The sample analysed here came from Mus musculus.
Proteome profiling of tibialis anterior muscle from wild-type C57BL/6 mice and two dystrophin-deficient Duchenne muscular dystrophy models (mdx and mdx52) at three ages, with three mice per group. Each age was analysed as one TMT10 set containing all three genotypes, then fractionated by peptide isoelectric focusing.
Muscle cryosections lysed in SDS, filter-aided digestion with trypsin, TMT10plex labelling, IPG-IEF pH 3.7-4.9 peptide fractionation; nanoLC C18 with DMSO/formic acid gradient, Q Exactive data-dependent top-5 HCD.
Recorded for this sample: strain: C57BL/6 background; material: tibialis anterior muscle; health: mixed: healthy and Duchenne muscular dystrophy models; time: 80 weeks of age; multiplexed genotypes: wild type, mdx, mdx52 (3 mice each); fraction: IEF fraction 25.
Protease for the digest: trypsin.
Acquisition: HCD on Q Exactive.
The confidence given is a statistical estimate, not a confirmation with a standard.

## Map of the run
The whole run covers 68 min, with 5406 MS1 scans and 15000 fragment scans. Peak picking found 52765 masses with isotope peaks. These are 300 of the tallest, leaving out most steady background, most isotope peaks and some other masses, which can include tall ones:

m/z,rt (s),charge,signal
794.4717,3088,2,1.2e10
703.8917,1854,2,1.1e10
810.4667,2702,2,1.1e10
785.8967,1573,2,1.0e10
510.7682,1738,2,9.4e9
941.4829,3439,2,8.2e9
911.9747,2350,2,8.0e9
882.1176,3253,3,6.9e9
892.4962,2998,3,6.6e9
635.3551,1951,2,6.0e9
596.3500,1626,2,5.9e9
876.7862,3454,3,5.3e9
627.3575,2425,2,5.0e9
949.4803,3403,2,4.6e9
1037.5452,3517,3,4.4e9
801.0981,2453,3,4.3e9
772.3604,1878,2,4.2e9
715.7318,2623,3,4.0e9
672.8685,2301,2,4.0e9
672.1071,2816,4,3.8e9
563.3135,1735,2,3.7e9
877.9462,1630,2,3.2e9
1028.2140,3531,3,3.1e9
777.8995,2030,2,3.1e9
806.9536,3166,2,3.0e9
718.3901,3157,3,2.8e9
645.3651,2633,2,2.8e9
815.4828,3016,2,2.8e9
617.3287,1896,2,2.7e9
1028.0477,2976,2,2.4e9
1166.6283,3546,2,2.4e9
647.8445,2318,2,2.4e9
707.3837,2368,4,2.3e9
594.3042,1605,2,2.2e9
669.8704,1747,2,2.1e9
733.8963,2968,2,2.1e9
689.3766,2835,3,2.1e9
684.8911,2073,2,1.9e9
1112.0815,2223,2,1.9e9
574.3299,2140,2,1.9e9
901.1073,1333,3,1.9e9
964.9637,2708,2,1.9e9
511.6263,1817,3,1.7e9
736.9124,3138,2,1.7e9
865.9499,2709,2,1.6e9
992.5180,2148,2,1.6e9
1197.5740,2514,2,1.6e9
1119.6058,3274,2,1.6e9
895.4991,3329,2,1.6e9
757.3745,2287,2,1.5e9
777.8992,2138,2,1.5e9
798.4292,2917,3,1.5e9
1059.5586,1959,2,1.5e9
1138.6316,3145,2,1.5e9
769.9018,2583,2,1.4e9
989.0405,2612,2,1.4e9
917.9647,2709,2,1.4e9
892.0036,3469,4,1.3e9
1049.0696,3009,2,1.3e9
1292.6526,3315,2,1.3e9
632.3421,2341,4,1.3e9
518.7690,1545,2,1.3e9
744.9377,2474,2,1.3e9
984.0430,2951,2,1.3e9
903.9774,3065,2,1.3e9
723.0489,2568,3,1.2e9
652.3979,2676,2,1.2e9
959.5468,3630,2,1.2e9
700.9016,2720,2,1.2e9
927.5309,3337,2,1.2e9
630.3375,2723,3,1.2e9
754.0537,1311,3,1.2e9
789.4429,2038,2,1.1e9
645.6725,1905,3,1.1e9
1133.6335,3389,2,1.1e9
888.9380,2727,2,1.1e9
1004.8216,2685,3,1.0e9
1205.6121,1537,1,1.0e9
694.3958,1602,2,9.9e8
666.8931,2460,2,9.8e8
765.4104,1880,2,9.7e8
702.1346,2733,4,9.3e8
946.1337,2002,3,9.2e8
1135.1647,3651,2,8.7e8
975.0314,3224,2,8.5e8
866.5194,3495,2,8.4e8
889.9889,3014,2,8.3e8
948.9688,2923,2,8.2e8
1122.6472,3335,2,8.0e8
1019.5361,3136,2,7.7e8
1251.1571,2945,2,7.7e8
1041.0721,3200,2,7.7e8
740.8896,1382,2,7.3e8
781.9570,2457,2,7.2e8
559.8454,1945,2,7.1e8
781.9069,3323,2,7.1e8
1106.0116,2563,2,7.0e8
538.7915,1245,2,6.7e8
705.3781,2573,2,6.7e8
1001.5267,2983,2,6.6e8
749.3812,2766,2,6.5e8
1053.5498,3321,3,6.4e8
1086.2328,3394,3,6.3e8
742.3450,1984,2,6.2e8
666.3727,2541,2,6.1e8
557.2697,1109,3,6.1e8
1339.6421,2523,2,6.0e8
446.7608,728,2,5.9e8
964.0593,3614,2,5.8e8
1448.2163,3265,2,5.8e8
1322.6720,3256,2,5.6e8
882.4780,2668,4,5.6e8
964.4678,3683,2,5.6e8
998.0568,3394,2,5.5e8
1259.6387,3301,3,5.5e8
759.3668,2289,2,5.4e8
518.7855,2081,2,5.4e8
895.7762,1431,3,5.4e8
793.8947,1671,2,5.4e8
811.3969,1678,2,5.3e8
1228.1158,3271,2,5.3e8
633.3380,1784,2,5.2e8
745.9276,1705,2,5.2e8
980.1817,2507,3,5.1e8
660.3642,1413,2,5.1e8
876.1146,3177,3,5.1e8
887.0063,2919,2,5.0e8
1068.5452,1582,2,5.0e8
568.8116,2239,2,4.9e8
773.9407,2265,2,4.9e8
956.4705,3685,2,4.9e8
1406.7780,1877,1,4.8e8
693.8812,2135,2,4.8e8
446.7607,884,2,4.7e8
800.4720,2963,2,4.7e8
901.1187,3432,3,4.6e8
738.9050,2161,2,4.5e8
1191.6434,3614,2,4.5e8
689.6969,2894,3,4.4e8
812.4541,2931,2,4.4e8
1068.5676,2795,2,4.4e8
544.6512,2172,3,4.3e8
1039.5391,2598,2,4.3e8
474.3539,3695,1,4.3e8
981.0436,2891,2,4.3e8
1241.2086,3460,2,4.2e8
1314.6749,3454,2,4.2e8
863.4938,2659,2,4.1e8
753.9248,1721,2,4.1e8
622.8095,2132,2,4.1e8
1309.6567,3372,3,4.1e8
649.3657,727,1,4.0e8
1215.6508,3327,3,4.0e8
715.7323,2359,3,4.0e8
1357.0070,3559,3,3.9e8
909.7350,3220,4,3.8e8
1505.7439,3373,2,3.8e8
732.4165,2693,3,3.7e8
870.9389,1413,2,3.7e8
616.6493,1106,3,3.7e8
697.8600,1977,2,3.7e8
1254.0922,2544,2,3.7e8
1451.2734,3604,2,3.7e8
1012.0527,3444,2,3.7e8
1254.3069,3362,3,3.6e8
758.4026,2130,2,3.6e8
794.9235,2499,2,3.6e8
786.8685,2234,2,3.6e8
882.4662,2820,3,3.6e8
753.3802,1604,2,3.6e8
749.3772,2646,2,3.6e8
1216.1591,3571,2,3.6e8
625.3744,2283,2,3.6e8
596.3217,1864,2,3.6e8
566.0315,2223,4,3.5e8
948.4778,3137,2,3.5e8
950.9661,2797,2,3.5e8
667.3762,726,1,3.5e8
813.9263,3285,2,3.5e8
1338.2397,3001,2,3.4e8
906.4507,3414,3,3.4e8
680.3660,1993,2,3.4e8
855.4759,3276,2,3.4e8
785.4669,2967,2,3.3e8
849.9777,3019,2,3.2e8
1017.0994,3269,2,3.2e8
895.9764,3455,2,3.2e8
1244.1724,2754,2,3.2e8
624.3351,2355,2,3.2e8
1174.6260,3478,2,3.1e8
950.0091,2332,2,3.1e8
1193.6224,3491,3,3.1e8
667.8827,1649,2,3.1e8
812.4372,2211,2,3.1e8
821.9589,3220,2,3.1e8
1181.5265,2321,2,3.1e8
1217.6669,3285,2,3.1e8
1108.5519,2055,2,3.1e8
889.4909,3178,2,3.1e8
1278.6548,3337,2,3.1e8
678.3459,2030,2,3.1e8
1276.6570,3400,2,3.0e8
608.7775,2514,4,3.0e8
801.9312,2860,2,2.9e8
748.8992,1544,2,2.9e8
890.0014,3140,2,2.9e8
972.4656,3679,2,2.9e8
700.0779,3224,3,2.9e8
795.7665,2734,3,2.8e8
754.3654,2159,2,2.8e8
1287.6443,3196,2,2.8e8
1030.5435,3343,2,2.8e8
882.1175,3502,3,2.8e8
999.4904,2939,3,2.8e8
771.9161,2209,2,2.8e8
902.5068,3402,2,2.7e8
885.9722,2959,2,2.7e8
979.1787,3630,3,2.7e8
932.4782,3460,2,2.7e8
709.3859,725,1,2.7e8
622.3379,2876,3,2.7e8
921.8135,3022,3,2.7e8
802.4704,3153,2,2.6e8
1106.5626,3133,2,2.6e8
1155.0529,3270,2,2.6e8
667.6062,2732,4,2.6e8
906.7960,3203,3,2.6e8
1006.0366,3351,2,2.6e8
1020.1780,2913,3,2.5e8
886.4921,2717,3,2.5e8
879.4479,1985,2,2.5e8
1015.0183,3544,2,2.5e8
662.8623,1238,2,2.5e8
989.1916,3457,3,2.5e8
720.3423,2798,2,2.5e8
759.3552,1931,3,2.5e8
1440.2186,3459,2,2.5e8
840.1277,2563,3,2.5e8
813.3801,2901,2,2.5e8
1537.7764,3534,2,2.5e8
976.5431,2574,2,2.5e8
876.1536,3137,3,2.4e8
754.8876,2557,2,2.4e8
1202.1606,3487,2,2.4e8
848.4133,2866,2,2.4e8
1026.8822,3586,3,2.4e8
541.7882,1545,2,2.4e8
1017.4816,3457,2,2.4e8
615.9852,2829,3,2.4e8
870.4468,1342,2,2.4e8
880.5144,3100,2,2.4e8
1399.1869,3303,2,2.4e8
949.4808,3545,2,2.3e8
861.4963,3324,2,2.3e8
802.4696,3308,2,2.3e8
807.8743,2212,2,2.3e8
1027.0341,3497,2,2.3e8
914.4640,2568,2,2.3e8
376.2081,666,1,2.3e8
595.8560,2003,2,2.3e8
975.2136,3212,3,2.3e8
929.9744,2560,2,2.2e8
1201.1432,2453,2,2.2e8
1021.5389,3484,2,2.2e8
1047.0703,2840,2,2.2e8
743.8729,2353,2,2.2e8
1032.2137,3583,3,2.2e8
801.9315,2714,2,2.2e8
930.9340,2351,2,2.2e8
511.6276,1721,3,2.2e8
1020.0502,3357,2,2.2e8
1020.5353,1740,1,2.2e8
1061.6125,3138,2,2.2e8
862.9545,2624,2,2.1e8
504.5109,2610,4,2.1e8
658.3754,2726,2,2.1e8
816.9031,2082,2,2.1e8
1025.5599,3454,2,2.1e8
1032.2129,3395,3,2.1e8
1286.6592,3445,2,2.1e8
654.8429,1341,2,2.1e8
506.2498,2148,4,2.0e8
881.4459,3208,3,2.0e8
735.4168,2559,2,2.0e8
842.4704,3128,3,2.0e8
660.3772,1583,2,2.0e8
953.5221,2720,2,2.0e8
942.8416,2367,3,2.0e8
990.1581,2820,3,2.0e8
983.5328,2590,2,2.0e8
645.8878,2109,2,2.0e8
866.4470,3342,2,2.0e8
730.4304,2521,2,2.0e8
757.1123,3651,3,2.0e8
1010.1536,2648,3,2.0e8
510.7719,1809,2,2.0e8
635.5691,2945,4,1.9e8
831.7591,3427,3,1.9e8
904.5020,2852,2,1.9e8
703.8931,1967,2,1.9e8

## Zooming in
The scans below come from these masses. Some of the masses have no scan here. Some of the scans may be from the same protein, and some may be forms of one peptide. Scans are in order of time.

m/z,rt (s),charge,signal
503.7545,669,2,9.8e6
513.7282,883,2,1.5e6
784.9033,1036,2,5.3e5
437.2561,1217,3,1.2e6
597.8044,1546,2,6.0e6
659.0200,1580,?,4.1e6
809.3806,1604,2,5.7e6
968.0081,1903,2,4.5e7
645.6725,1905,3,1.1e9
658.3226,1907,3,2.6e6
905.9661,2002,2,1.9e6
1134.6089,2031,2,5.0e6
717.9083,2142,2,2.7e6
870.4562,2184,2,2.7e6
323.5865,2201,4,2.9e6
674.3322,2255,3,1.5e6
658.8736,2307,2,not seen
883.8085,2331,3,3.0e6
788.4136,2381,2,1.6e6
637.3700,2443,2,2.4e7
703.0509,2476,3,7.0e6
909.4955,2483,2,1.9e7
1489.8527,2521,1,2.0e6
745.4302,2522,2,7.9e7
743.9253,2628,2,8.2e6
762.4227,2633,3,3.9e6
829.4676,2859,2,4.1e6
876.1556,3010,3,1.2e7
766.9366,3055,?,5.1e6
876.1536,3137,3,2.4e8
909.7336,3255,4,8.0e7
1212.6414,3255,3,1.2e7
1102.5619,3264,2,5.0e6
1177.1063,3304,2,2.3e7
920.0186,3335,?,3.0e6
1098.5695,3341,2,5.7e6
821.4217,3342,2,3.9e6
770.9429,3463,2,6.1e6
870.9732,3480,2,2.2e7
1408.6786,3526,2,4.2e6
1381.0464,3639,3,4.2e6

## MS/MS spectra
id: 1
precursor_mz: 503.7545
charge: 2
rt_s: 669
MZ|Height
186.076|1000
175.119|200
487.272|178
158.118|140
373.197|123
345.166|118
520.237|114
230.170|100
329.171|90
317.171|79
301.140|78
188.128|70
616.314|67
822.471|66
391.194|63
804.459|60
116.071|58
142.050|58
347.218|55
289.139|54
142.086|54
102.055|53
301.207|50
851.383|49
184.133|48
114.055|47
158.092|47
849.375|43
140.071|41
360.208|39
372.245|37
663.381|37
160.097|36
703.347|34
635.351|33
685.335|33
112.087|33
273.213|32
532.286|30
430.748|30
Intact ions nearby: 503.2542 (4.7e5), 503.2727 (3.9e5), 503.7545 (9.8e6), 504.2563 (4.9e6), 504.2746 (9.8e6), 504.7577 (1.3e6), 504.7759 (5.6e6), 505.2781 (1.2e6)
Ions assigned:
imm E	102.055
imm R-NH3	112.087
y1-NH3	158.092
y1	175.119
tag ion	230.170
a1	273.213
b1	301.207
b2	372.245
y3	391.194
b3	487.272
y4	520.237
b4	616.314
b5-H2O	685.335
b5	703.347
Peptide candidates: {"(tmt)-AADESER": "99%"}
From: Tropomyosin alpha-1 chain (Tpm1, P58771) (or a close relative)

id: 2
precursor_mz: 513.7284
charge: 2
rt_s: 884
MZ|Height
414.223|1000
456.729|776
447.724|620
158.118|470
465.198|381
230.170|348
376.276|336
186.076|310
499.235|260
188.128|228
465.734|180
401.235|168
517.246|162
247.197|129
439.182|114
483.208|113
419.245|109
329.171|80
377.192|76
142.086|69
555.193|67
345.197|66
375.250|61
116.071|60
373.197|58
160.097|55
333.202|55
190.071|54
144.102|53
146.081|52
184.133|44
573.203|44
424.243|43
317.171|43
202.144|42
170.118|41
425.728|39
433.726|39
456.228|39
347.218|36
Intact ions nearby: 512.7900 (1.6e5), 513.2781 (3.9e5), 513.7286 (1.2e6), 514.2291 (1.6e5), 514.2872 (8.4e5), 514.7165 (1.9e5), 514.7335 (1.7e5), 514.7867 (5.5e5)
Ions assigned: -
Peptide candidates: no reliable match

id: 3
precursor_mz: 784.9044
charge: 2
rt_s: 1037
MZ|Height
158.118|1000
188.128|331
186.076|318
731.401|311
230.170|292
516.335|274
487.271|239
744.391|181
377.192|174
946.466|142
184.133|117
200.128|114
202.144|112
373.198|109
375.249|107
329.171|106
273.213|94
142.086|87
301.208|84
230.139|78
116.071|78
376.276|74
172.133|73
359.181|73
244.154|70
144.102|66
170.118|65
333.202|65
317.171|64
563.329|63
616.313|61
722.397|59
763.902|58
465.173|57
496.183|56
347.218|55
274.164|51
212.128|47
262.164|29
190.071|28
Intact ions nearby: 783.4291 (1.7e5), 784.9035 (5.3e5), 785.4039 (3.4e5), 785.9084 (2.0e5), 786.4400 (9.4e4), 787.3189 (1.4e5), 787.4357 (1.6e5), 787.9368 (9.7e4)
Ions assigned:
tag ion	230.170
a1	273.213
b1	301.208
y1	376.276
b3	487.271
y3-CH4SO	516.335
b4	616.313
Peptide candidates: {"(tmt)-AADESERGM(ox)K(tmt) selected as M+1": "40%"}
From: Tropomyosin alpha-1 chain (Tpm1, P58771) (or a close relative), if the peptide is right

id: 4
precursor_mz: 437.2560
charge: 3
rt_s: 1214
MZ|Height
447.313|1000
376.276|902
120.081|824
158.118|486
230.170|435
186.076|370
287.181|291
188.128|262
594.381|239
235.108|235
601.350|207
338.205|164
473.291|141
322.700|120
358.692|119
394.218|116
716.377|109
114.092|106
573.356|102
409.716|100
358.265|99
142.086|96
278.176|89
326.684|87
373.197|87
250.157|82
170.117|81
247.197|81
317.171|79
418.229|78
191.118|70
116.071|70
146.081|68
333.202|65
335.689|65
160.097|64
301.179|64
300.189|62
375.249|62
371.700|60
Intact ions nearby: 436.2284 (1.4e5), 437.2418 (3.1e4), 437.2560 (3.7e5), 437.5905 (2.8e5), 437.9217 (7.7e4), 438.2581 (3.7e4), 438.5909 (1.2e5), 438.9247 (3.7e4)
Ions assigned:
imm F	120.081
tag ion	230.170
b4²⁺	301.179
y1-H2O	358.265
b5²⁺	358.692
y1	376.276
y2	447.313
b2	473.291
a4	573.356
y3	594.381
b4	601.350
b5	716.377
Peptide candidates: {"K(tmt)DGADFAK(tmt)": "55%", "(tmt)-KDGADFAK(tmt)": "30%"}
The fragments leave the site open.
From: Fructose-bisphosphate aldolase A (Aldoa, P05064) (or a close relative)

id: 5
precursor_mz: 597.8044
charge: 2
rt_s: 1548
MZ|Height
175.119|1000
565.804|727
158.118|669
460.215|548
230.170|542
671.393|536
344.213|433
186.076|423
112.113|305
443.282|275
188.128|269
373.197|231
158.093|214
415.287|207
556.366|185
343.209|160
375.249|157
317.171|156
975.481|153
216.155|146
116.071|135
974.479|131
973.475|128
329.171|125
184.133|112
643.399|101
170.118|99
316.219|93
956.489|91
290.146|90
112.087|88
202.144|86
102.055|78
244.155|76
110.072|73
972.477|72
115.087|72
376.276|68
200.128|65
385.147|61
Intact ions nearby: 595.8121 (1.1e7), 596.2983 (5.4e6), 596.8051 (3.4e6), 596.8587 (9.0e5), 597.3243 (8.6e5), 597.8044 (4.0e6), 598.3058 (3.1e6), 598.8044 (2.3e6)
Ions assigned:
imm R-NH3	112.087
y1-NH3	158.093
y1	175.119
tag ion	230.170
y2	290.146
a1	316.219
b1	344.213
a2	415.287
b2	443.282
y4-CH4SO	460.215
b3	556.366
precursor-CH4SO²⁺	565.804
a4	643.399
b4	671.393
b7-CH4SO	956.489
Peptide candidates: {"(tmt)-NVLDM(ox)SDR": "99%"}
From: Xin actin-binding repeat-containing protein 2 (Xirp2, Q4U4S6)

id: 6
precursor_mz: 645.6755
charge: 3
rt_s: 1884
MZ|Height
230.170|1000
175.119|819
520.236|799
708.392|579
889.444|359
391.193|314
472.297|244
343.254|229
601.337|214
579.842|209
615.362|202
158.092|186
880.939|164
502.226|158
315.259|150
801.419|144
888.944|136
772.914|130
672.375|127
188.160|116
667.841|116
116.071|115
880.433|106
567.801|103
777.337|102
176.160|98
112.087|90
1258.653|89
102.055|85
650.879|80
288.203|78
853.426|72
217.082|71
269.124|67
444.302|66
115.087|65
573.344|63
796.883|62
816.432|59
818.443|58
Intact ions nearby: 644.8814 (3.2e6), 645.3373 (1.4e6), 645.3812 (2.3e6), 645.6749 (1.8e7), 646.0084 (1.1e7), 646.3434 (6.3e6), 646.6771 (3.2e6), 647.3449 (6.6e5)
Relative to scan 1, the neutral mass is about 928.51 Da heavier. Shared peaks include that scan's y1, y3 and y4.
Ions assigned:
imm E	102.055
imm R-NH3	112.087
y1-NH3	158.092
y1	175.119
internal-ES	217.082
tag ion	230.170
a1	315.259
b1	343.254
y3	391.193
a2	444.302
b2	472.297
y4-H2O	502.226
y4	520.236
y8²⁺	567.801
a3	573.344
b6²⁺	579.842
b3	601.337
b7²⁺	615.362
b8²⁺	650.879
y10²⁺	667.841
b4	672.375
b9²⁺	708.392
b10²⁺	772.914
y7	777.337
y12²⁺	796.883
b5	801.419
b11²⁺	816.432
Peptide candidates: {"(tmt)-LEEAEK(tmt)AADESER": "99%"}
From: Tropomyosin alpha-1 chain (Tpm1, P58771) (or a close relative)

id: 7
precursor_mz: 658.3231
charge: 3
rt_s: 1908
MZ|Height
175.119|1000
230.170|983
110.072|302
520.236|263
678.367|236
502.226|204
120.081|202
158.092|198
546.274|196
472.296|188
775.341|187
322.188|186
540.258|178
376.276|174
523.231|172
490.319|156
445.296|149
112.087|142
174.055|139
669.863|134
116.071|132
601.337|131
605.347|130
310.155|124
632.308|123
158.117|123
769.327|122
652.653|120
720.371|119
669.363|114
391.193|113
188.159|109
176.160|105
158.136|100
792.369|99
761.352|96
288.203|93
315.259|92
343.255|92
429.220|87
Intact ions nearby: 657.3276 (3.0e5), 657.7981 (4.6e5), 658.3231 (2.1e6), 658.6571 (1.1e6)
Relative to scan 6, this peptide measures about 37.94 Da heavier. Shared peaks include that scan's b1, b2, b3, y1, y3 and y4.
Ions assigned:
imm R-NH3	112.087
y1-NH3	158.092
y1	175.119
tag ion	230.170
a1	315.259
b1	343.255
y3	391.193
b2	472.296
y4-H2O	502.226
y4	520.236
b3	601.337
precursor-NH3³⁺	652.653
Peptide candidates: {"(tmt)-LEEAEK(tmt)AADESER plus a calcium ion in place of two protons (+37.947 Da), site not determined": "90%"}
From: Tropomyosin alpha-1 chain (Tpm1, P58771) (or a close relative)

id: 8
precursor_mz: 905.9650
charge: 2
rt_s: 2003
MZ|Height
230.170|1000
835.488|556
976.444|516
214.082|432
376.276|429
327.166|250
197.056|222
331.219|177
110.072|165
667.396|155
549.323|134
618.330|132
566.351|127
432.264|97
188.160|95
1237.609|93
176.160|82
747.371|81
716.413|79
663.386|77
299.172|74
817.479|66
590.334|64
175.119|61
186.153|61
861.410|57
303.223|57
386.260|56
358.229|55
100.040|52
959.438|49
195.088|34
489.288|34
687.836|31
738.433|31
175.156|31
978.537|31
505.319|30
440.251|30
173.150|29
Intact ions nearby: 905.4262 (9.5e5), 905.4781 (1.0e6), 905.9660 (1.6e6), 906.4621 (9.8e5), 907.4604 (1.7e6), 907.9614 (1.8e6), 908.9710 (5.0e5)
Ions assigned:
tag ion	230.170
a1	303.223
b1	331.219
y1	376.276
b2	432.264
b3	489.288
y2-NH3	549.323
y2	566.351
a4	590.334
b4	618.330
y3	667.396
y4	738.433
b5	747.371
y5-H2O	817.479
y5	835.488
b6	861.410
b7	976.444
Peptide candidates: {"(tmt)-TTGEENDPATW(kyn)K(tmt)": "90%"}
From: Isoform 6 of Dynamin-1-like protein (Dnm1l, Q8K1M6-6)

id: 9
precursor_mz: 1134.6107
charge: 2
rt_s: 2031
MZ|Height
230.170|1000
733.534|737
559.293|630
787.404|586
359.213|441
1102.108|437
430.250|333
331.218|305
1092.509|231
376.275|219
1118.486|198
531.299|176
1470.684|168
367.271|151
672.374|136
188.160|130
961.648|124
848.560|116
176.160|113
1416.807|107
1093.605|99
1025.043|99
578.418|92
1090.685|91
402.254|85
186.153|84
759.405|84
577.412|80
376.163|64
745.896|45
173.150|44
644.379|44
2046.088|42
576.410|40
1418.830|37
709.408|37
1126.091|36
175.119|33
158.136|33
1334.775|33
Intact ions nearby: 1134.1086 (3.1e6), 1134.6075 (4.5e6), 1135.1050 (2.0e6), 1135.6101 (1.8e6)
Ions assigned:
tag ion	230.170
a1	331.218
b1	359.213
y1	376.275
a2	402.254
b2	430.250
a3	531.299
b3	559.293
a4	644.379
b4	672.374
y2	733.534
a5	759.405
b5	787.404
y3	848.560
y4	961.648
y5	1090.685
precursor-CH4SO²⁺	1102.108
y8-CH4SO	1416.807
b11-CH4SO	1470.684
Peptide candidates: {"(tmt)-EAELDM(ox)NEELDK(tmt)K(tmt) selected as M+1": "99%"}
From: Platelet-activating factor acetylhydrolase IB subunit beta (Pafah1b1, P63005)

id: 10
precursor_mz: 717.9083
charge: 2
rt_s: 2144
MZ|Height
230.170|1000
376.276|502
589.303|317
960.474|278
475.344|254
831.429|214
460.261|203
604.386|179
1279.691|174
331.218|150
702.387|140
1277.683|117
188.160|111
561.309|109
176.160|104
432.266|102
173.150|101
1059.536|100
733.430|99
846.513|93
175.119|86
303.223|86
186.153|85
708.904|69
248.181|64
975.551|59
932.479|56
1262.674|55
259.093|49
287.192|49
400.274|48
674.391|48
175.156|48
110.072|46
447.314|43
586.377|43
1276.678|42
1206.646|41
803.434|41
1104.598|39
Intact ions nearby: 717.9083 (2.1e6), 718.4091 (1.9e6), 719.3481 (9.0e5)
Ions assigned:
tag ion	230.170
internal-EE	259.093
a1	303.223
b1	331.218
y1	376.276
a2	432.266
b2	460.261
a3	561.309
y3-H2O	586.377
b3	589.303
y3	604.386
a4	674.391
b4	702.387
precursor-H2O²⁺	708.904
y4	733.430
a5	803.434
b5	831.429
y5	846.513
y6	975.551
b7	1059.536
y7	1104.598
Peptide candidates: {"(tmt)-TEELQ(deam)DLK(tmt)": "98%"}
From: Inositol 1,4,5-triphosphate receptor associated 1 (Irag1, Q9WUX5)

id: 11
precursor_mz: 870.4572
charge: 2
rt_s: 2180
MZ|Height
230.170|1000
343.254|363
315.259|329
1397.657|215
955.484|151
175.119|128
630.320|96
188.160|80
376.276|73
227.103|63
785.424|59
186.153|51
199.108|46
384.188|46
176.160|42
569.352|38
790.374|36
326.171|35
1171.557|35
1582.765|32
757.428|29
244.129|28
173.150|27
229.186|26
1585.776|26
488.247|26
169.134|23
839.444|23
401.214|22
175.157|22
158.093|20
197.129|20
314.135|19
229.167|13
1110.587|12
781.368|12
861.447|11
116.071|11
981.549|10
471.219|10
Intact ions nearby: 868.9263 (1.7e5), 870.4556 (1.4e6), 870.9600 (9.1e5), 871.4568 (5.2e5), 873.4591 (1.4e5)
Ions assigned:
y1-NH3	158.093
internal-PV-CO	169.134
y1	175.119
internal-PV	197.129
internal-PE-CO	199.108
internal-PE	227.103
tag ion	230.170
internal-PES	314.135
a1	315.259
internal-EPV	326.171
b1	343.254
y3-NH3	384.188
y3	401.214
y4-NH3	471.219
y4	488.247
b3	569.352
y6	630.320
a5	757.428
b5	785.424
precursor-H2O²⁺	861.447
y9	955.484
b7	981.549
b8	1110.587
y11	1171.557
y13	1397.657
Peptide candidates: {"(tmt)-LPESEPVEAASPER": "99%"}
From: Threonylcarbamoyl-AMP synthase (Yrdc, Q3U5F4)

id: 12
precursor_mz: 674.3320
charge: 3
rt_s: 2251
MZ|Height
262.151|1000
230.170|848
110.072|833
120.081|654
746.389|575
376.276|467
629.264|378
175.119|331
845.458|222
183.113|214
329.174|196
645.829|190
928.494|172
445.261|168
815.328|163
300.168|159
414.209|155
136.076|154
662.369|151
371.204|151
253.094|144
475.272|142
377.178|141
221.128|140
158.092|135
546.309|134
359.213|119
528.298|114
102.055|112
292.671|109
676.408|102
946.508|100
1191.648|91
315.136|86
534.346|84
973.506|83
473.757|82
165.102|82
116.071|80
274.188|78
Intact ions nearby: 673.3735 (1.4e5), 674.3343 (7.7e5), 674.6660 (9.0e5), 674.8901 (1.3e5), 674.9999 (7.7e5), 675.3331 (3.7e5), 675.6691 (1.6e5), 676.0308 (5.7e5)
Ions assigned:
imm E	102.055
imm H	110.072
imm F	120.081
y1-NH3	158.092
y1	175.119
tag ion	230.170
internal-N(deam)H	253.094
y2	262.151
y5²⁺	315.136
y3	377.178
b2	445.261
b3-H2O	528.298
b3	546.309
y5	629.264
b5	746.389
y7	815.328
b6	845.458
b7-H2O	928.494
b7	946.508
Peptide candidates: {"(tmt)-SQTEAVTFLAN(deam)HDDSR": "98%"}
From: Polymerase delta-interacting protein 2 (Poldip2, Q91VA6)

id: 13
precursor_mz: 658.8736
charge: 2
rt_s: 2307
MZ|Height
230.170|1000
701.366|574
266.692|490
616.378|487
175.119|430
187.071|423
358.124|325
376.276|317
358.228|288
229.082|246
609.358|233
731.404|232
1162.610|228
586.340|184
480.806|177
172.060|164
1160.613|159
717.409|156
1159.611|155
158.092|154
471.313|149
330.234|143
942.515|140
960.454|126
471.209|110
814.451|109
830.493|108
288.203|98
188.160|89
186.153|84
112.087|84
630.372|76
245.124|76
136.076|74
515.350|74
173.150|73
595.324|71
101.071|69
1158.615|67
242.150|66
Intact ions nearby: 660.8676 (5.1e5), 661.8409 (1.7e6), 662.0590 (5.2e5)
Ions assigned:
imm Q	101.071
imm R-NH3	112.087
y1-NH3	158.092
y1	175.119
tag ion	230.170
y2-NH3	245.124
a1	330.234
b1	358.228
b2	471.313
b3	586.340
y5	616.378
b4	701.366
y6	731.404
b6	942.515
Peptide candidates: {"(tmt)-QLN(deam)DQLISR": "98%"}
From: Trafficking protein particle complex 8 (Trappc8, A0A286YCX6)

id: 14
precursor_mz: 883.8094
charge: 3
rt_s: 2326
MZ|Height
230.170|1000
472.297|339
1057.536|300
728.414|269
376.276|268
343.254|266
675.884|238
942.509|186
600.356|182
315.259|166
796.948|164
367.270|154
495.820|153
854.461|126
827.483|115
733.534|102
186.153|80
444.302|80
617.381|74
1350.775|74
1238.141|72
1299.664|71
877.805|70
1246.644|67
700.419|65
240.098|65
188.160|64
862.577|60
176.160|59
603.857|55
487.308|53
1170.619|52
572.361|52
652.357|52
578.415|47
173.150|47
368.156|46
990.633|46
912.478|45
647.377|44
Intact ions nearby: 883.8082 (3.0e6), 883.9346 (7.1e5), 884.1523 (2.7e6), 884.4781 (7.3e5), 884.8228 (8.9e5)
Ions assigned:
tag ion	230.170
a1	315.259
b1	343.254
y2²⁺	367.270
y1	376.276
a2	444.302
b2	472.297
y4-NH3²⁺	487.308
y4²⁺	495.820
a3	572.361
b3	600.356
y6²⁺	603.857
y7²⁺	647.377
y8²⁺	675.884
a4	700.419
b4	728.414
y2	733.534
y10²⁺	796.948
b5	827.483
y11²⁺	854.461
y3	862.577
precursor-H2O³⁺	877.805
b6	942.509
y4	990.633
b7	1057.536
b8	1170.619
b9	1299.664
y8	1350.775
Peptide candidates: {"(tmt)-LEQQVDDLEGSSEQEK(tmt)K(tmt)": "75%"}

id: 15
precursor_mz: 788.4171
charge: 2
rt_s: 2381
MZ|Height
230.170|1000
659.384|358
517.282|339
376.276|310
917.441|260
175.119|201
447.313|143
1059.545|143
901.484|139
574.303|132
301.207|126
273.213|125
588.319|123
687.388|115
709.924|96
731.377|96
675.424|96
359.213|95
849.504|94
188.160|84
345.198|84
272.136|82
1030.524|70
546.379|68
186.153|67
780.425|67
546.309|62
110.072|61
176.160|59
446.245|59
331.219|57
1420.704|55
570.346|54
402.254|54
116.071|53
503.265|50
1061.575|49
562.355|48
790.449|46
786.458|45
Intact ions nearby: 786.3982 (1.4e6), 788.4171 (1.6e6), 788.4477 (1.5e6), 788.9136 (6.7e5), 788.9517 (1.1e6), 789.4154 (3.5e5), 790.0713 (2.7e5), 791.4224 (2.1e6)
Ions assigned:
y1	175.119
tag ion	230.170
y2-NH3	272.136
a1	273.213
b1	301.207
b2	402.254
b3	517.282
b4	588.319
y6	659.384
b5	731.377
b7	917.441
y10	1059.545
Peptide candidates: {"(tmt)-ATDAE(me)ADVASLNR": "90%"}
From: Tropomyosin alpha-1 chain (Tpm1, P58771) (or a close relative)

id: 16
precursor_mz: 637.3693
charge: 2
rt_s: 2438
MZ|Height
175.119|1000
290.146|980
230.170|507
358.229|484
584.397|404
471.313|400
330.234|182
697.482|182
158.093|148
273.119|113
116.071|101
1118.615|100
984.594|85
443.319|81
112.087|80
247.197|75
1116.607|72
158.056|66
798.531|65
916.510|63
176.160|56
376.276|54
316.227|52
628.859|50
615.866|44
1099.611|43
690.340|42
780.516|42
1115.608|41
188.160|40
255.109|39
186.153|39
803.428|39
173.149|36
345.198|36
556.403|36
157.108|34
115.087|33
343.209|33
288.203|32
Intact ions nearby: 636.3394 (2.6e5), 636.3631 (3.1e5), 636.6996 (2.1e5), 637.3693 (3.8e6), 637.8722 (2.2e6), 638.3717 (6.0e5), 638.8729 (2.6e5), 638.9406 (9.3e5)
Ions assigned:
imm R-NH3	112.087
y1-H2O	157.108
y1-NH3	158.093
y1	175.119
tag ion	230.170
y2-NH3	273.119
y2	290.146
a1	330.234
b1	358.229
a2	443.319
b2	471.313
a3	556.403
b3	584.397
precursor-NH3²⁺	628.859
y6	690.340
b4	697.482
b5-H2O	780.516
b5	798.531
y7	803.428
y8	916.510
b7	984.594
b8	1099.611
Peptide candidates: {"(tmt)-QLLLTADDR": "99%"}
From: Fructose-bisphosphate aldolase A (Aldoa, P05064)

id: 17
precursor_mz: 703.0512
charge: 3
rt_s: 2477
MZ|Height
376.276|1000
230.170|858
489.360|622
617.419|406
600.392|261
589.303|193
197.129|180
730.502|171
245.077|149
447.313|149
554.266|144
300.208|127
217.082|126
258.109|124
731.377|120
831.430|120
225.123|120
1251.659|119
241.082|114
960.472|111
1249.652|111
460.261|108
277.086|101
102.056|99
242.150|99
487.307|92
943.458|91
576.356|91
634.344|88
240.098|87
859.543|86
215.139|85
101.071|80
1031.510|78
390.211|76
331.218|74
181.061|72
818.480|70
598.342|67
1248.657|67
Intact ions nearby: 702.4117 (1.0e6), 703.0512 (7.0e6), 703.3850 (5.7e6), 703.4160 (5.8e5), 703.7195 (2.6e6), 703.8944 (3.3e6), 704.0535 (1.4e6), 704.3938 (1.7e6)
Ions assigned:
imm Q	101.071
imm E	102.056
a2	217.082
tag ion	230.170
internal-QE-H2O	240.098
internal-LQ	242.150
b2	245.077
internal-QE	258.109
internal-M(ox)E	277.086
y1	376.276
internal-EK(tmt)	487.307
y2	489.360
y3-NH3	600.392
y3	617.419
internal-EK(tmt)M(ox)	634.344
y4	730.502
b4	731.377
y5	859.543
b6-CH4SO	943.458
Peptide candidates: {"DEEK(tmt)M(ox)ELQEIQLK(tmt)": "50%", "DEEK(tmt)M(ox)EIQEIQLK(tmt)": "50%"}
These differ only by I and L, which have the same mass.
From: Tropomyosin alpha-1 chain (Tpm1, P58771) (or a close relative)

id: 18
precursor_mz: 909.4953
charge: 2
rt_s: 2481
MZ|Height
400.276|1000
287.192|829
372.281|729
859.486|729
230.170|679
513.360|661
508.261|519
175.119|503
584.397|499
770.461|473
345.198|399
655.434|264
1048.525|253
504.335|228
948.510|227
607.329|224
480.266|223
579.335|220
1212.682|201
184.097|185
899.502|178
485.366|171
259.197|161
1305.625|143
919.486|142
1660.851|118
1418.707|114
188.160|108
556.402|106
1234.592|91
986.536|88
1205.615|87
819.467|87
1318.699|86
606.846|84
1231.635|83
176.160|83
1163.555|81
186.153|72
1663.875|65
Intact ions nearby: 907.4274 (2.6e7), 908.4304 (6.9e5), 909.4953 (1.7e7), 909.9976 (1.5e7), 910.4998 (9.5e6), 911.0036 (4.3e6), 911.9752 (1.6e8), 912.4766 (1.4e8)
Ions assigned:
y1	175.119
tag ion	230.170
a1	259.197
b1	287.192
a2	372.281
b2	400.276
a3	485.366
b3	513.360
a4	556.402
b4	584.397
b5	655.434
b6	770.461
b7	899.502
y8	919.486
b8	986.536
y9	1048.525
y10	1163.555
b11	1231.635
y11	1234.592
y12	1305.625
y13	1418.707
Peptide candidates: {"(tmt)-GILAADESTGSIAK(succ)R": "85%"}
From: Fructose-bisphosphate aldolase A (Aldoa, P05064)

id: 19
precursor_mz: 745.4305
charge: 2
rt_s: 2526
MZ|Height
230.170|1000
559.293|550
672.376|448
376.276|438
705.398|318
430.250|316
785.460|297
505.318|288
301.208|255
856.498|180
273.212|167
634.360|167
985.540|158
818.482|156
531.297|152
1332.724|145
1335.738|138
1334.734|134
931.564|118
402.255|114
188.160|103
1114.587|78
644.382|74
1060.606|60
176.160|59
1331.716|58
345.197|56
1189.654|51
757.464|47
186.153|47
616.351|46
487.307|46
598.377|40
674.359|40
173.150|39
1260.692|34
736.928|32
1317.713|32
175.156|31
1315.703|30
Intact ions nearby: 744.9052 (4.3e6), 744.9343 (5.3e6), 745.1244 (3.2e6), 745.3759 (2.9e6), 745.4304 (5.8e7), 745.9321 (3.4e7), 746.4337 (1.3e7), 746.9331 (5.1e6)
Ions assigned:
tag ion	230.170
a1	273.212
b1	301.208
y1	376.276
a2	402.255
b2	430.250
y2-H2O	487.307
y2	505.318
a3	531.297
b3	559.293
y3-H2O	616.351
y3	634.360
a4	644.382
b4	672.376
y4	705.398
a5	757.464
b5	785.460
y5	818.482
b6	856.498
y6	931.564
b7	985.540
y7	1060.606
b8	1114.587
y8	1189.654
Peptide candidates: {"(tmt)-AEELLAEEK(tmt)": "99%"}
From: Isoform 6 of Dynamin-1-like protein (Dnm1l, Q8K1M6-6) (or a close relative)

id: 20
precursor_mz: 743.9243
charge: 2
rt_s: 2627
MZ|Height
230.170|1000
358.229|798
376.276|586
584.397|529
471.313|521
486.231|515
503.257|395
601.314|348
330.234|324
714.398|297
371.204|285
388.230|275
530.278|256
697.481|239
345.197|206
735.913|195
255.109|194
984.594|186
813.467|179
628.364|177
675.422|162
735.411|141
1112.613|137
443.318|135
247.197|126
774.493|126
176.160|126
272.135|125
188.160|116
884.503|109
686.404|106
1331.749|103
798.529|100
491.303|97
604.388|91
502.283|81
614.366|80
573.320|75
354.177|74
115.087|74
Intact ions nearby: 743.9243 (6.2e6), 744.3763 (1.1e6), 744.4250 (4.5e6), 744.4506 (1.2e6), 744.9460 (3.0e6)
Compared with scan 16, the neutral mass is about 213.11 Da heavier. Shared peaks include that scan's b1, b2, b3, b4, b5 and b7. Shifted by that mass: that scan's y1 to 388.230 (y3 here), y2 to 503.257 (y4 here).
Ions assigned:
tag ion	230.170
internal-DR	272.135
a1	330.234
b1	358.229
y3-NH3	371.204
y3	388.230
a2	443.318
b2	471.313
y4-NH3	486.231
y4	503.257
b3	584.397
b9²⁺	628.364
b4	697.481
precursor-NH3²⁺	735.411
precursor-NH3²⁺ 13C	735.913
b5	798.529
b7	984.594
Peptide candidates: {"(tmt)-QLLLTADDRVN": "99%"}
From: Fructose-bisphosphate aldolase A (Aldoa, P05064)

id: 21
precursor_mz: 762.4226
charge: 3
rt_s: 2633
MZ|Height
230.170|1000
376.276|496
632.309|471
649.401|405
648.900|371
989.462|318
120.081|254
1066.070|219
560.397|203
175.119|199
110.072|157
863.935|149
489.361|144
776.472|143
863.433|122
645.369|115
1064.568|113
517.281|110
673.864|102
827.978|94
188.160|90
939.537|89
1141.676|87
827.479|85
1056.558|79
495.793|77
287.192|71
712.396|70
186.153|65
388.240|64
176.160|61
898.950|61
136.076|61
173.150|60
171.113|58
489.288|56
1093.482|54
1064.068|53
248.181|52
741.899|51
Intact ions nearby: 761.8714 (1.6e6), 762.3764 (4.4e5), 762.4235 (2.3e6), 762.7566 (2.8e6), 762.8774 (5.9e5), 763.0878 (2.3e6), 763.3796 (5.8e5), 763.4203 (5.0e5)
Ions assigned:
imm Y	136.076
tag ion	230.170
b1	287.192
y1	376.276
b2	388.240
a3	489.288
y2	489.361
b3	517.281
y3	560.397
b4	632.309
y7²⁺	648.900
y7²⁺ 13C	649.401
b8²⁺	673.864
y5	776.472
y10²⁺	827.479
y10²⁺ 13C	827.978
b11²⁺	863.433
b11²⁺ 13C	863.935
b12²⁺	898.950
y6	939.537
b7	989.462
Peptide candidates: {"(tmt)-GTEDELDK(tmt)YSEALK(tmt)": "99%"}
From: Tropomyosin alpha-1 chain (Tpm1, P58771) (or a close relative)

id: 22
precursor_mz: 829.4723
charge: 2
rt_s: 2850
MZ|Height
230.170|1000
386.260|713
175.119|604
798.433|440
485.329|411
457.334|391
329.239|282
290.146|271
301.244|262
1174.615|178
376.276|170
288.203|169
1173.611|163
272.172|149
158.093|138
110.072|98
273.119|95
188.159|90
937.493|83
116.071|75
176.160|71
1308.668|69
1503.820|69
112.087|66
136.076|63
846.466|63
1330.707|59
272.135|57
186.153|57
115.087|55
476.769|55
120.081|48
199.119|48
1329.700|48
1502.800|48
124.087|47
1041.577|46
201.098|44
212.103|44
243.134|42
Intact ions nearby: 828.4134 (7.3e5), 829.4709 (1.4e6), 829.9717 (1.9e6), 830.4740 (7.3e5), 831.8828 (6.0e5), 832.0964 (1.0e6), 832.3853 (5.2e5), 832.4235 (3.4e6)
Ions assigned:
imm R-NH3	112.087
y1-NH3	158.093
y1	175.119
tag ion	230.170
y2-H2O	272.135
y2-NH3	273.119
y2	290.146
a1	301.244
b1	329.239
b2	386.260
a3	457.334
b3	485.329
y8	846.466
b9	1041.577
y11	1173.611
y11 13C	1174.615
y13	1329.700
y13 13C	1330.707
Peptide candidates: {"(tmt)-VGVPTETGALTLN(deam)R": "99%"}
From: 3-ketoacyl-CoA thiolase, mitochondrial (Acaa2, Q8BWT1)

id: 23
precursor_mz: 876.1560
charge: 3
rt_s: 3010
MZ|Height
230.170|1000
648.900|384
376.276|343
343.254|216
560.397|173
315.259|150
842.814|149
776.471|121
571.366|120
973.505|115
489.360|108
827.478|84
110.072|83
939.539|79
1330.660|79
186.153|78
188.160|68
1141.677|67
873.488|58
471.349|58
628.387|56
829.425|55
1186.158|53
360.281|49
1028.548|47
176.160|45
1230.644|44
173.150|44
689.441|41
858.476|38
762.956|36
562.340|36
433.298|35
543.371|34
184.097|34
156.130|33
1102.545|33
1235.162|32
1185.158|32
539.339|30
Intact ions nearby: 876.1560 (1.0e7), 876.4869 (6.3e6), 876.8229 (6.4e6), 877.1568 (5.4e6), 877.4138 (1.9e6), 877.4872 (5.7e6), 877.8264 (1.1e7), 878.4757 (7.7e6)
Relative to scan 21, this peptide measures about 341.20 Da heavier. Shared peaks include that scan's y1, y2, y3, y5, y6, y7²⁺ and y10²⁺. Moved by the same mass: that scan's b1 to 628.387 (b3 here), b3 to 858.476 (b5 here), b4 to 973.505 (b6 here), b7 to 1330.660 (b9 here).
Ions assigned:
tag ion	230.170
a1	315.259
b1	343.254
y1	376.276
y2-H2O	471.349
y2	489.360
a2	543.371
y3	560.397
b2	571.366
b3	628.387
y7²⁺	648.900
y4	689.441
y9²⁺	762.956
y5	776.471
y10²⁺	827.478
b5	858.476
y6	939.539
b6	973.505
y14²⁺	1028.548
b7	1102.545
b9	1330.660
Peptide candidates: {"(tmt)-LK(succ)GTEDELDK(tmt)YSEALK(tmt)": "90%"}
From: Tropomyosin alpha-1 chain (Tpm1, P58771) (or a close relative)

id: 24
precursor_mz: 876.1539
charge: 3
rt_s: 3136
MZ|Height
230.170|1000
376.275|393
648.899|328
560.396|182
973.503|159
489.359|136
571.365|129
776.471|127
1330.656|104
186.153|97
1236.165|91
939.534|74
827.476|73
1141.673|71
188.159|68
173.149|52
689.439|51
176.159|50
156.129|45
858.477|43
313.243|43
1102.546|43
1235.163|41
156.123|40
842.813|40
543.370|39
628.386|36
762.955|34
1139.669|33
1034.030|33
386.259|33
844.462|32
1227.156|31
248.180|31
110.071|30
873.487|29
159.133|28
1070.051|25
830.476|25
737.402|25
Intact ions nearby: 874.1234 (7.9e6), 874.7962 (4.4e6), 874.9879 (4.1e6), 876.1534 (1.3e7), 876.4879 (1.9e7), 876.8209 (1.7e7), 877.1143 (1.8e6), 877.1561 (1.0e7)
Same precursor as scan 23, but 2 min later. The peaks in common include that scan's y2, y3, y4, y5, y6, y7²⁺, y9²⁺ and y10²⁺.
Ions assigned:
tag ion	230.170
y1	376.275
y2	489.359
a2	543.370
y3	560.396
b2	571.365
b3	628.386
y7²⁺	648.899
y4	689.439
internal-K(tmt)YSE	737.402
y9²⁺	762.955
y5	776.471
y10²⁺	827.476
a5	830.476
b10²⁺	844.462
b5	858.477
y6	939.534
b6	973.503
b13²⁺	1034.030
b7	1102.546
b9	1330.656
Peptide candidates: {"(tmt)-LK(succ)GTEDELDK(tmt)YSEALK(tmt)": "90%"}
From: Tropomyosin alpha-1 chain (Tpm1, P58771) (or a close relative)

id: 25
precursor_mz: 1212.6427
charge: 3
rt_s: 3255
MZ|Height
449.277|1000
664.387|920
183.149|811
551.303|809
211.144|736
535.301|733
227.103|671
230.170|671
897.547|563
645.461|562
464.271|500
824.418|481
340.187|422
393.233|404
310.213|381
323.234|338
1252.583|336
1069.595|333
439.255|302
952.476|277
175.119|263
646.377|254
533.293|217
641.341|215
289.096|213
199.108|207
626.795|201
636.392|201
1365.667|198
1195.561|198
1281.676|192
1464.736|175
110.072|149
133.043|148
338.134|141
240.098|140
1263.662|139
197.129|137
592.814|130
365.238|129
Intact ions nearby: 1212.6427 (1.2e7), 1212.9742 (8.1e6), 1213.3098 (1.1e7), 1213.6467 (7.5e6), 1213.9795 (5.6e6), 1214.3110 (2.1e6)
Ions assigned:
imm H	110.072
imm C(cam)	133.043
y1	175.119
internal-PI-CO	183.149
internal-VP	197.129
internal-EP-CO	199.108
internal-PI	211.144
internal-EP	227.103
tag ion	230.170
internal-C(cam)Q	289.096
internal-IVP	310.213
y3²⁺	323.234
internal-PEI	340.187
a1	365.238
b1	393.233
internal-PIVE	439.255
y5²⁺	449.277
b2	464.271
b3-H2O	533.293
y7²⁺	535.301
b3	551.303
y8²⁺	592.814
a4	636.392
y9²⁺	641.341
y3	645.461
b4-H2O	646.377
b4	664.387
b5	824.418
y5	897.547
b6	952.476
y7	1069.595
b8	1195.561
b9	1252.583
y9-H2O	1263.662
y9	1281.676
b10	1365.667
b11	1464.736
Peptide candidates: {"(tmt)-YASIC(cam)QQN(deam)GIVPIVEPEILPDGDHDLK(tmt)R": "95%", "(tmt)-YASIC(cam)QQ(deam)NGIVPIVEPEILPDGDHDLK(tmt)R": "5%"}
The fragments leave the site open.
From: Fructose-bisphosphate aldolase A (Aldoa, P05064) (or a close relative)

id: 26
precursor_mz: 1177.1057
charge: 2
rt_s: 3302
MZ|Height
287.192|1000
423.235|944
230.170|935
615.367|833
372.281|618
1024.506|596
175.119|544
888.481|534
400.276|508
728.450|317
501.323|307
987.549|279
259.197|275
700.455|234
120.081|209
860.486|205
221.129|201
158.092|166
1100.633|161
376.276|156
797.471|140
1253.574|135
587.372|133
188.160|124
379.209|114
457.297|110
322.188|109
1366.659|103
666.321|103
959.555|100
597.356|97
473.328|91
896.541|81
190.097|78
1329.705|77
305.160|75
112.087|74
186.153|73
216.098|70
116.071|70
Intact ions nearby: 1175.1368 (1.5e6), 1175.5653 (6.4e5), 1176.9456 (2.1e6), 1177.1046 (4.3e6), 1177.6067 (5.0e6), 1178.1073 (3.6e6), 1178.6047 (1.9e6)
Ions assigned:
imm R-NH3	112.087
imm F	120.081
y1-NH3	158.092
y1	175.119
internal-TN	216.098
tag ion	230.170
a1	259.197
b1	287.192
y2-NH3	305.160
y2	322.188
a2	372.281
b2	400.276
y3	423.235
a3	473.328
b3	501.323
a4	587.372
b4-H2O	597.356
b4	615.367
y6	666.321
a5	700.455
b5	728.450
a6	860.486
b6	888.481
a7	959.555
b7	987.549
y10	1024.506
b8	1100.633
y13	1253.574
b11	1329.705
y14	1366.659
Peptide candidates: {"(tmt)-GITNLC(cam)VIGGDGSLTGADTFR": "99%"}
From: ATP-dependent 6-phosphofructokinase, muscle type (Pfkm, P47857)

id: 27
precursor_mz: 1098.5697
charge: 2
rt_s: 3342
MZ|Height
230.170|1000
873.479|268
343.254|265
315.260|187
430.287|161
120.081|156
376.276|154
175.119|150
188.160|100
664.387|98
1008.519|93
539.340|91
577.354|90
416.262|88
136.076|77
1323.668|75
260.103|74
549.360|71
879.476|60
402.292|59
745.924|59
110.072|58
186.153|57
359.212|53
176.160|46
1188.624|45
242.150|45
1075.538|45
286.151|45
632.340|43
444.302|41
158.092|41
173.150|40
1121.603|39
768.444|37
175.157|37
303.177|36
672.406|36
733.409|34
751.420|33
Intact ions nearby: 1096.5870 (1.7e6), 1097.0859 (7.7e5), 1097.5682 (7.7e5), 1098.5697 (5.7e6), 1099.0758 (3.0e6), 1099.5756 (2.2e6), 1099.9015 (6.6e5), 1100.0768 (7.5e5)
Ions assigned:
imm F	120.081
y1-NH3	158.092
y1	175.119
tag ion	230.170
internal-LQ	242.150
y2-NH3	286.151
y2	303.177
a1	315.260
b1	343.254
a2	402.292
y3	416.262
b2	430.287
a3	549.360
b3	577.354
y5	632.340
b4	664.387
b5-H2O	733.409
b5	751.420
y7	873.479
b6	879.476
b7	1008.519
y9	1075.538
b8	1121.603
y10	1188.624
b10	1323.668
Peptide candidates: {"(tmt)-LSFSSQELSDLQSEIQR": "99%"}
From: NFX1-type zinc finger-containing protein 1 (Znfx1, Q8R151)

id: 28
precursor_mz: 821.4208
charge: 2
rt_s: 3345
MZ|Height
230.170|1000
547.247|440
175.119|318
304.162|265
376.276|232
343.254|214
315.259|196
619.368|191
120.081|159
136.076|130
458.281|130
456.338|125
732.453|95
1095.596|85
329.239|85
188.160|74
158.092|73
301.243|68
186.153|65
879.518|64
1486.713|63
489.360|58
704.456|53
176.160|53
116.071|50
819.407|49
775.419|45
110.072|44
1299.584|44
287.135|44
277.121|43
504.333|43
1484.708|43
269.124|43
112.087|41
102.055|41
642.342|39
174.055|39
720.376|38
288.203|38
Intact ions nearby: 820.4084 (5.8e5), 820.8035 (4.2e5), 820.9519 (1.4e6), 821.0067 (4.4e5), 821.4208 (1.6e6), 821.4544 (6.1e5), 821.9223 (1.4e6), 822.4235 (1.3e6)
Ions assigned:
imm E	102.055
imm R-NH3	112.087
imm F	120.081
y1-NH3	158.092
y1	175.119
tag ion	230.170
internal-IM(diox)	277.121
y2-NH3	287.135
y2	304.162
a1	315.259
b1	343.254
b2	456.338
y5	547.247
b3	619.368
a4	704.456
b4	732.453
b5	879.518
b7	1095.596
y11	1299.584
Peptide candidates: {"(tmt)-IIM(diox)LFTDGGEER": "90%"}
From: Voltage-dependent calcium channel subunit alpha-2/delta-1 (Cacna2d1, O08532)

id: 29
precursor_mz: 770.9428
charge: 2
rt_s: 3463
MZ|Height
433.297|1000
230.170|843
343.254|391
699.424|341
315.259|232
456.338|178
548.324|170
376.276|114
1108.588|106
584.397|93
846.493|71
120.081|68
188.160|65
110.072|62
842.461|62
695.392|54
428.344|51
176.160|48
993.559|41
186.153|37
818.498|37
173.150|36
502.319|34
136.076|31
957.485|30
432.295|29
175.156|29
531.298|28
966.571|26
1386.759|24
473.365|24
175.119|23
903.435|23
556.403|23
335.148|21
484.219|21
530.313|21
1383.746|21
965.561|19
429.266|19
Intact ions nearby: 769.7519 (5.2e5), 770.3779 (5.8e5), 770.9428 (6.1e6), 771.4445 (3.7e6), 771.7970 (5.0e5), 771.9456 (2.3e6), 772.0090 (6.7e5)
Ions assigned:
imm F	120.081
tag ion	230.170
a1	315.259
b1	343.254
y1	376.276
a2	428.344
y2	433.297
b2	456.338
y3-H2O	530.313
y3-NH3	531.298
y3	548.324
a3	556.403
b3	584.397
y4	695.392
b4	699.424
a5	818.498
y5	842.461
b5	846.493
y6	957.485
a6	965.561
b6	993.559
b7	1108.588
Peptide candidates: {"(tmt)-LLQDFFN(deam)GK(tmt)": "99%"}
From: Heat shock cognate 71 kDa protein (Hspa8, P63017) (or a close relative)

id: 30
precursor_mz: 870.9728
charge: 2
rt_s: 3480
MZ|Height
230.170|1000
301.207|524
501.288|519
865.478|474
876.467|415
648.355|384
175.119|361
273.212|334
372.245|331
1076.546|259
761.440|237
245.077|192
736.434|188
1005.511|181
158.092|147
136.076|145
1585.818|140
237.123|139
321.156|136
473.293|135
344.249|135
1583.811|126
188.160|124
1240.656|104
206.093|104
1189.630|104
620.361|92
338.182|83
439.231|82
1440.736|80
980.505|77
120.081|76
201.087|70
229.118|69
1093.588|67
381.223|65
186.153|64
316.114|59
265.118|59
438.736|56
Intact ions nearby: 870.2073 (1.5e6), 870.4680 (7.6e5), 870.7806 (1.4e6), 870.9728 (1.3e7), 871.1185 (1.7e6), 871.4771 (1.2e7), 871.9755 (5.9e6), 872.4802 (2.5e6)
Ions assigned:
imm F	120.081
imm Y	136.076
y1-NH3	158.092
y1	175.119
internal-AE	201.087
internal-LD	229.118
tag ion	230.170
internal-TY-CO	237.123
internal-DE	245.077
internal-TY	265.118
a1	273.212
b1	301.207
internal-DEA	316.114
y2-NH3	321.156
y2	338.182
a2	344.249
b2	372.245
y3	439.231
a3	473.293
b3	501.288
a4	620.361
b4	648.355
y6	736.434
b5	761.440
y7	865.478
b6	876.467
y8	980.505
b7	1005.511
b8	1076.546
y9	1093.588
b9	1189.630
y10	1240.656
y12	1440.736
Peptide candidates: {"(tmt)-AAEFLDEALLTYR": "99%"}
From: Serine/threonine/tyrosine-interacting-like protein 2 (Styxl2, Q148W8)

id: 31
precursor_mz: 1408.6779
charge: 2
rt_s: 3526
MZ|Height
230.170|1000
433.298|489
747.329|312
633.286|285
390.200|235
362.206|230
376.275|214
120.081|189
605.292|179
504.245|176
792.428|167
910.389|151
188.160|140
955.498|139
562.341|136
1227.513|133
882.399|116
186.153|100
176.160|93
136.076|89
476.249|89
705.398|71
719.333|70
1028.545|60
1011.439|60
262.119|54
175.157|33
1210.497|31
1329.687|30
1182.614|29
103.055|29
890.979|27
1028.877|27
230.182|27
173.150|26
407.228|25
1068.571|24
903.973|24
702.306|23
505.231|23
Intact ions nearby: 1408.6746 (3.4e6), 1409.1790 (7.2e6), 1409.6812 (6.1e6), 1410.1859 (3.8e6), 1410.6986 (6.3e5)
Ions assigned:
imm F	120.081
imm Y	136.076
tag ion	230.170
internal-FN	262.119
a1	362.206
y1	376.275
b1	390.200
y2	433.298
a2	476.249
b2	504.245
y3	562.341
a3	605.292
b3	633.286
y4	705.398
a4	719.333
b4	747.329
y5	792.428
a5	882.399
b5	910.389
y6	955.498
b6	1011.439
y7	1068.571
y8	1182.614
b8-NH3	1210.497
b8	1227.513
y9	1329.687
Peptide candidates: {"(tmt)-C(cam)NENYTTDFIFNLYSE(me)EGK(tmt)": "85%"}
From: ATP-dependent 6-phosphofructokinase, muscle type (Pfkm, P47857)

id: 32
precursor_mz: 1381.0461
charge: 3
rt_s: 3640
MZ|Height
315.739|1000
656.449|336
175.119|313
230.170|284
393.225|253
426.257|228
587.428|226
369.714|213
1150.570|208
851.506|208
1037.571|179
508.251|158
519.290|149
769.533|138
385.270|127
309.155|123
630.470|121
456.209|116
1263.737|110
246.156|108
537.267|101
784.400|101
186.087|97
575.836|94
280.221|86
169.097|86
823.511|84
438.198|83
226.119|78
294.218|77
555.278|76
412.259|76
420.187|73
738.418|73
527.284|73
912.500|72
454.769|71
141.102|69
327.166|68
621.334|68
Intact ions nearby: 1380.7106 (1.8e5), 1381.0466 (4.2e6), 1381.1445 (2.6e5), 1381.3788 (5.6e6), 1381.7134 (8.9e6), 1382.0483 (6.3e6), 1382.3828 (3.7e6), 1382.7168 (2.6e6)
Ions assigned:
internal-PA-CO	141.102
internal-PA	169.097
y1	175.119
internal-NA	186.087
internal-PAG	226.119
tag ion	230.170
y2	246.156
b1²⁺	294.218
internal-PAGT	327.166
b2²⁺	369.714
y3	393.225
b3²⁺	426.257
b4²⁺	454.769
internal-PAGTE	456.209
y4	508.251
b5²⁺	519.290
internal-PAGTEV	555.278
b6²⁺	575.836
b1	587.428
y5	621.334
b2	738.418
y6	784.400
a3	823.511
b3	851.506
b5	1037.571
b7	1263.737
Peptide candidates: {"(tmt)-K(tmt)C(triox)LGELIC(cam)TLNAANVPAGTEVVC(cam)APPTAYIDFAR": "40%"}
From: Triosephosphate isomerase (Tpi1, P17751), if the peptide is right

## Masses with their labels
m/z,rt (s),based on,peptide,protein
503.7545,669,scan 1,(tmt)-AADESER,Tpm1 (or a close relative)
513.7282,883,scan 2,unknown,-
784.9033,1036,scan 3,(tmt)-AADESERGM(ox)K(tmt) selected as M+1 (only a guess),"Tpm1 (or a close relative), if the peptide is right"
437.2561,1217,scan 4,K(tmt)DGADFAK(tmt) (site uncertain),Aldoa (or a close relative)
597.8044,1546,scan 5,(tmt)-NVLDM(ox)SDR,Xirp2
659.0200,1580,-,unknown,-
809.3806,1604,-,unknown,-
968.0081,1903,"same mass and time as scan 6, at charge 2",(tmt)-LEEAEK(tmt)AADESER,Tpm1 (or a close relative)
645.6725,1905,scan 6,(tmt)-LEEAEK(tmt)AADESER,Tpm1 (or a close relative)
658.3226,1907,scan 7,(tmt)-LEEAEK(tmt)AADESER with a calcium ion in place of two protons (+37.947 Da) (unlocalised),Tpm1 (or a close relative)
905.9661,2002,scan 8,(tmt)-TTGEENDPATW(kyn)K(tmt),Dnm1l
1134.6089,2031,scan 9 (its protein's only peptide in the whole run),(tmt)-EAELDM(ox)NEELDK(tmt)K(tmt) selected as M+1,Pafah1b1 (rests on one peptide)
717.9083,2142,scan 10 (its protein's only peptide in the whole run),(tmt)-TEELQ(deam)DLK(tmt),Irag1 (rests on one peptide)
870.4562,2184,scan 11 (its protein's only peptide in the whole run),(tmt)-LPESEPVEAASPER,Yrdc (rests on one peptide)
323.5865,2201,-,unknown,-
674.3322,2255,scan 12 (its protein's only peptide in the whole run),(tmt)-SQTEAVTFLAN(deam)HDDSR,Poldip2 (rests on one peptide)
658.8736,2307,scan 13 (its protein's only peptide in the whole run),(tmt)-QLN(deam)DQLISR,Trappc8 (rests on one peptide)
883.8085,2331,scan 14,(tmt)-LEQQVDDLEGSSEQEK(tmt)K(tmt) (uncertain),-
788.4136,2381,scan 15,(tmt)-ATDAE(me)ADVASLNR,Tpm1 (or a close relative)
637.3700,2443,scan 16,(tmt)-QLLLTADDR,Aldoa
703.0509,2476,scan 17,DEEK(tmt)M(ox)ELQEIQLK(tmt) (I or L uncertain),Tpm1 (or a close relative)
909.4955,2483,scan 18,(tmt)-GILAADESTGSIAK(succ)R,Aldoa
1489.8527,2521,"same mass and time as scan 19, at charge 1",(tmt)-AEELLAEEK(tmt),Dnm1l (or a close relative)
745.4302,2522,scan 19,(tmt)-AEELLAEEK(tmt),Dnm1l (or a close relative)
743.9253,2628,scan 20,(tmt)-QLLLTADDRVN,Aldoa
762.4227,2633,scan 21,(tmt)-GTEDELDK(tmt)YSEALK(tmt),Tpm1 (or a close relative)
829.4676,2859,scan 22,(tmt)-VGVPTETGALTLN(deam)R,Acaa2
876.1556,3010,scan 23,(tmt)-LK(succ)GTEDELDK(tmt)YSEALK(tmt),Tpm1 (or a close relative)
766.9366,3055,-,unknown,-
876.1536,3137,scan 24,(tmt)-LK(succ)GTEDELDK(tmt)YSEALK(tmt),Tpm1 (or a close relative)
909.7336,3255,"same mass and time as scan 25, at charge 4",(tmt)-YASIC(cam)QQN(deam)GIVPIVEPEILPDGDHDLK(tmt)R (site uncertain),Aldoa (or a close relative)
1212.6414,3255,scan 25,(tmt)-YASIC(cam)QQN(deam)GIVPIVEPEILPDGDHDLK(tmt)R (site uncertain),Aldoa (or a close relative)
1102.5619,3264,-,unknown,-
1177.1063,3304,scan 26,(tmt)-GITNLC(cam)VIGGDGSLTGADTFR,Pfkm
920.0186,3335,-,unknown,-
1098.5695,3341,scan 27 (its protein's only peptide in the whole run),(tmt)-LSFSSQELSDLQSEIQR,Znfx1 (rests on one peptide)
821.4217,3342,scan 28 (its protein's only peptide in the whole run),(tmt)-IIM(diox)LFTDGGEER,Cacna2d1 (rests on one peptide)
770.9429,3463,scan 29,(tmt)-LLQDFFN(deam)GK(tmt),Hspa8 (or a close relative)
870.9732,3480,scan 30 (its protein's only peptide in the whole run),(tmt)-AAEFLDEALLTYR,Styxl2 (rests on one peptide)
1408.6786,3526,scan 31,(tmt)-C(cam)NENYTTDFIFNLYSE(me)EGK(tmt),Pfkm
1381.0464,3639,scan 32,(tmt)-K(tmt)C(triox)LGELIC(cam)TLNAANVPAGTEVVC(cam)APPTAYIDFAR (only a guess),"Tpi1, if the peptide is right"

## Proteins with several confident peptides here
- Scans 1, 6, 7, 15, 17, 21, 23 and 24: 6 peptides of Tropomyosin alpha-1 chain (Tpm1, P58771). These scans cover residues 50-65, 78-90, 113-125 and 137-149 of its 284 residues. Each could also come from a close relative. Scan 3 may belong here too.
- Scans 4, 16, 18, 20 and 25: 5 peptides of Fructose-bisphosphate aldolase A (Aldoa, P05064). These scans cover residues 29-43, 61-71, 140-147 and 174-201 of its 364 residues. 2 of the peptides could also come from a close relative.
- Scans 8 and 19: 2 peptides of Isoform 6 of Dynamin-1-like protein (Dnm1l, Q8K1M6-6). These scans cover residues 78-89 and 574-582 of its 712 residues. 1 of the peptides could also come from a close relative.
- Scans 26 and 31: 2 peptides of ATP-dependent 6-phosphofructokinase, muscle type (Pfkm, P47857). These scans cover residues 109-129 and 631-649 of its 780 residues.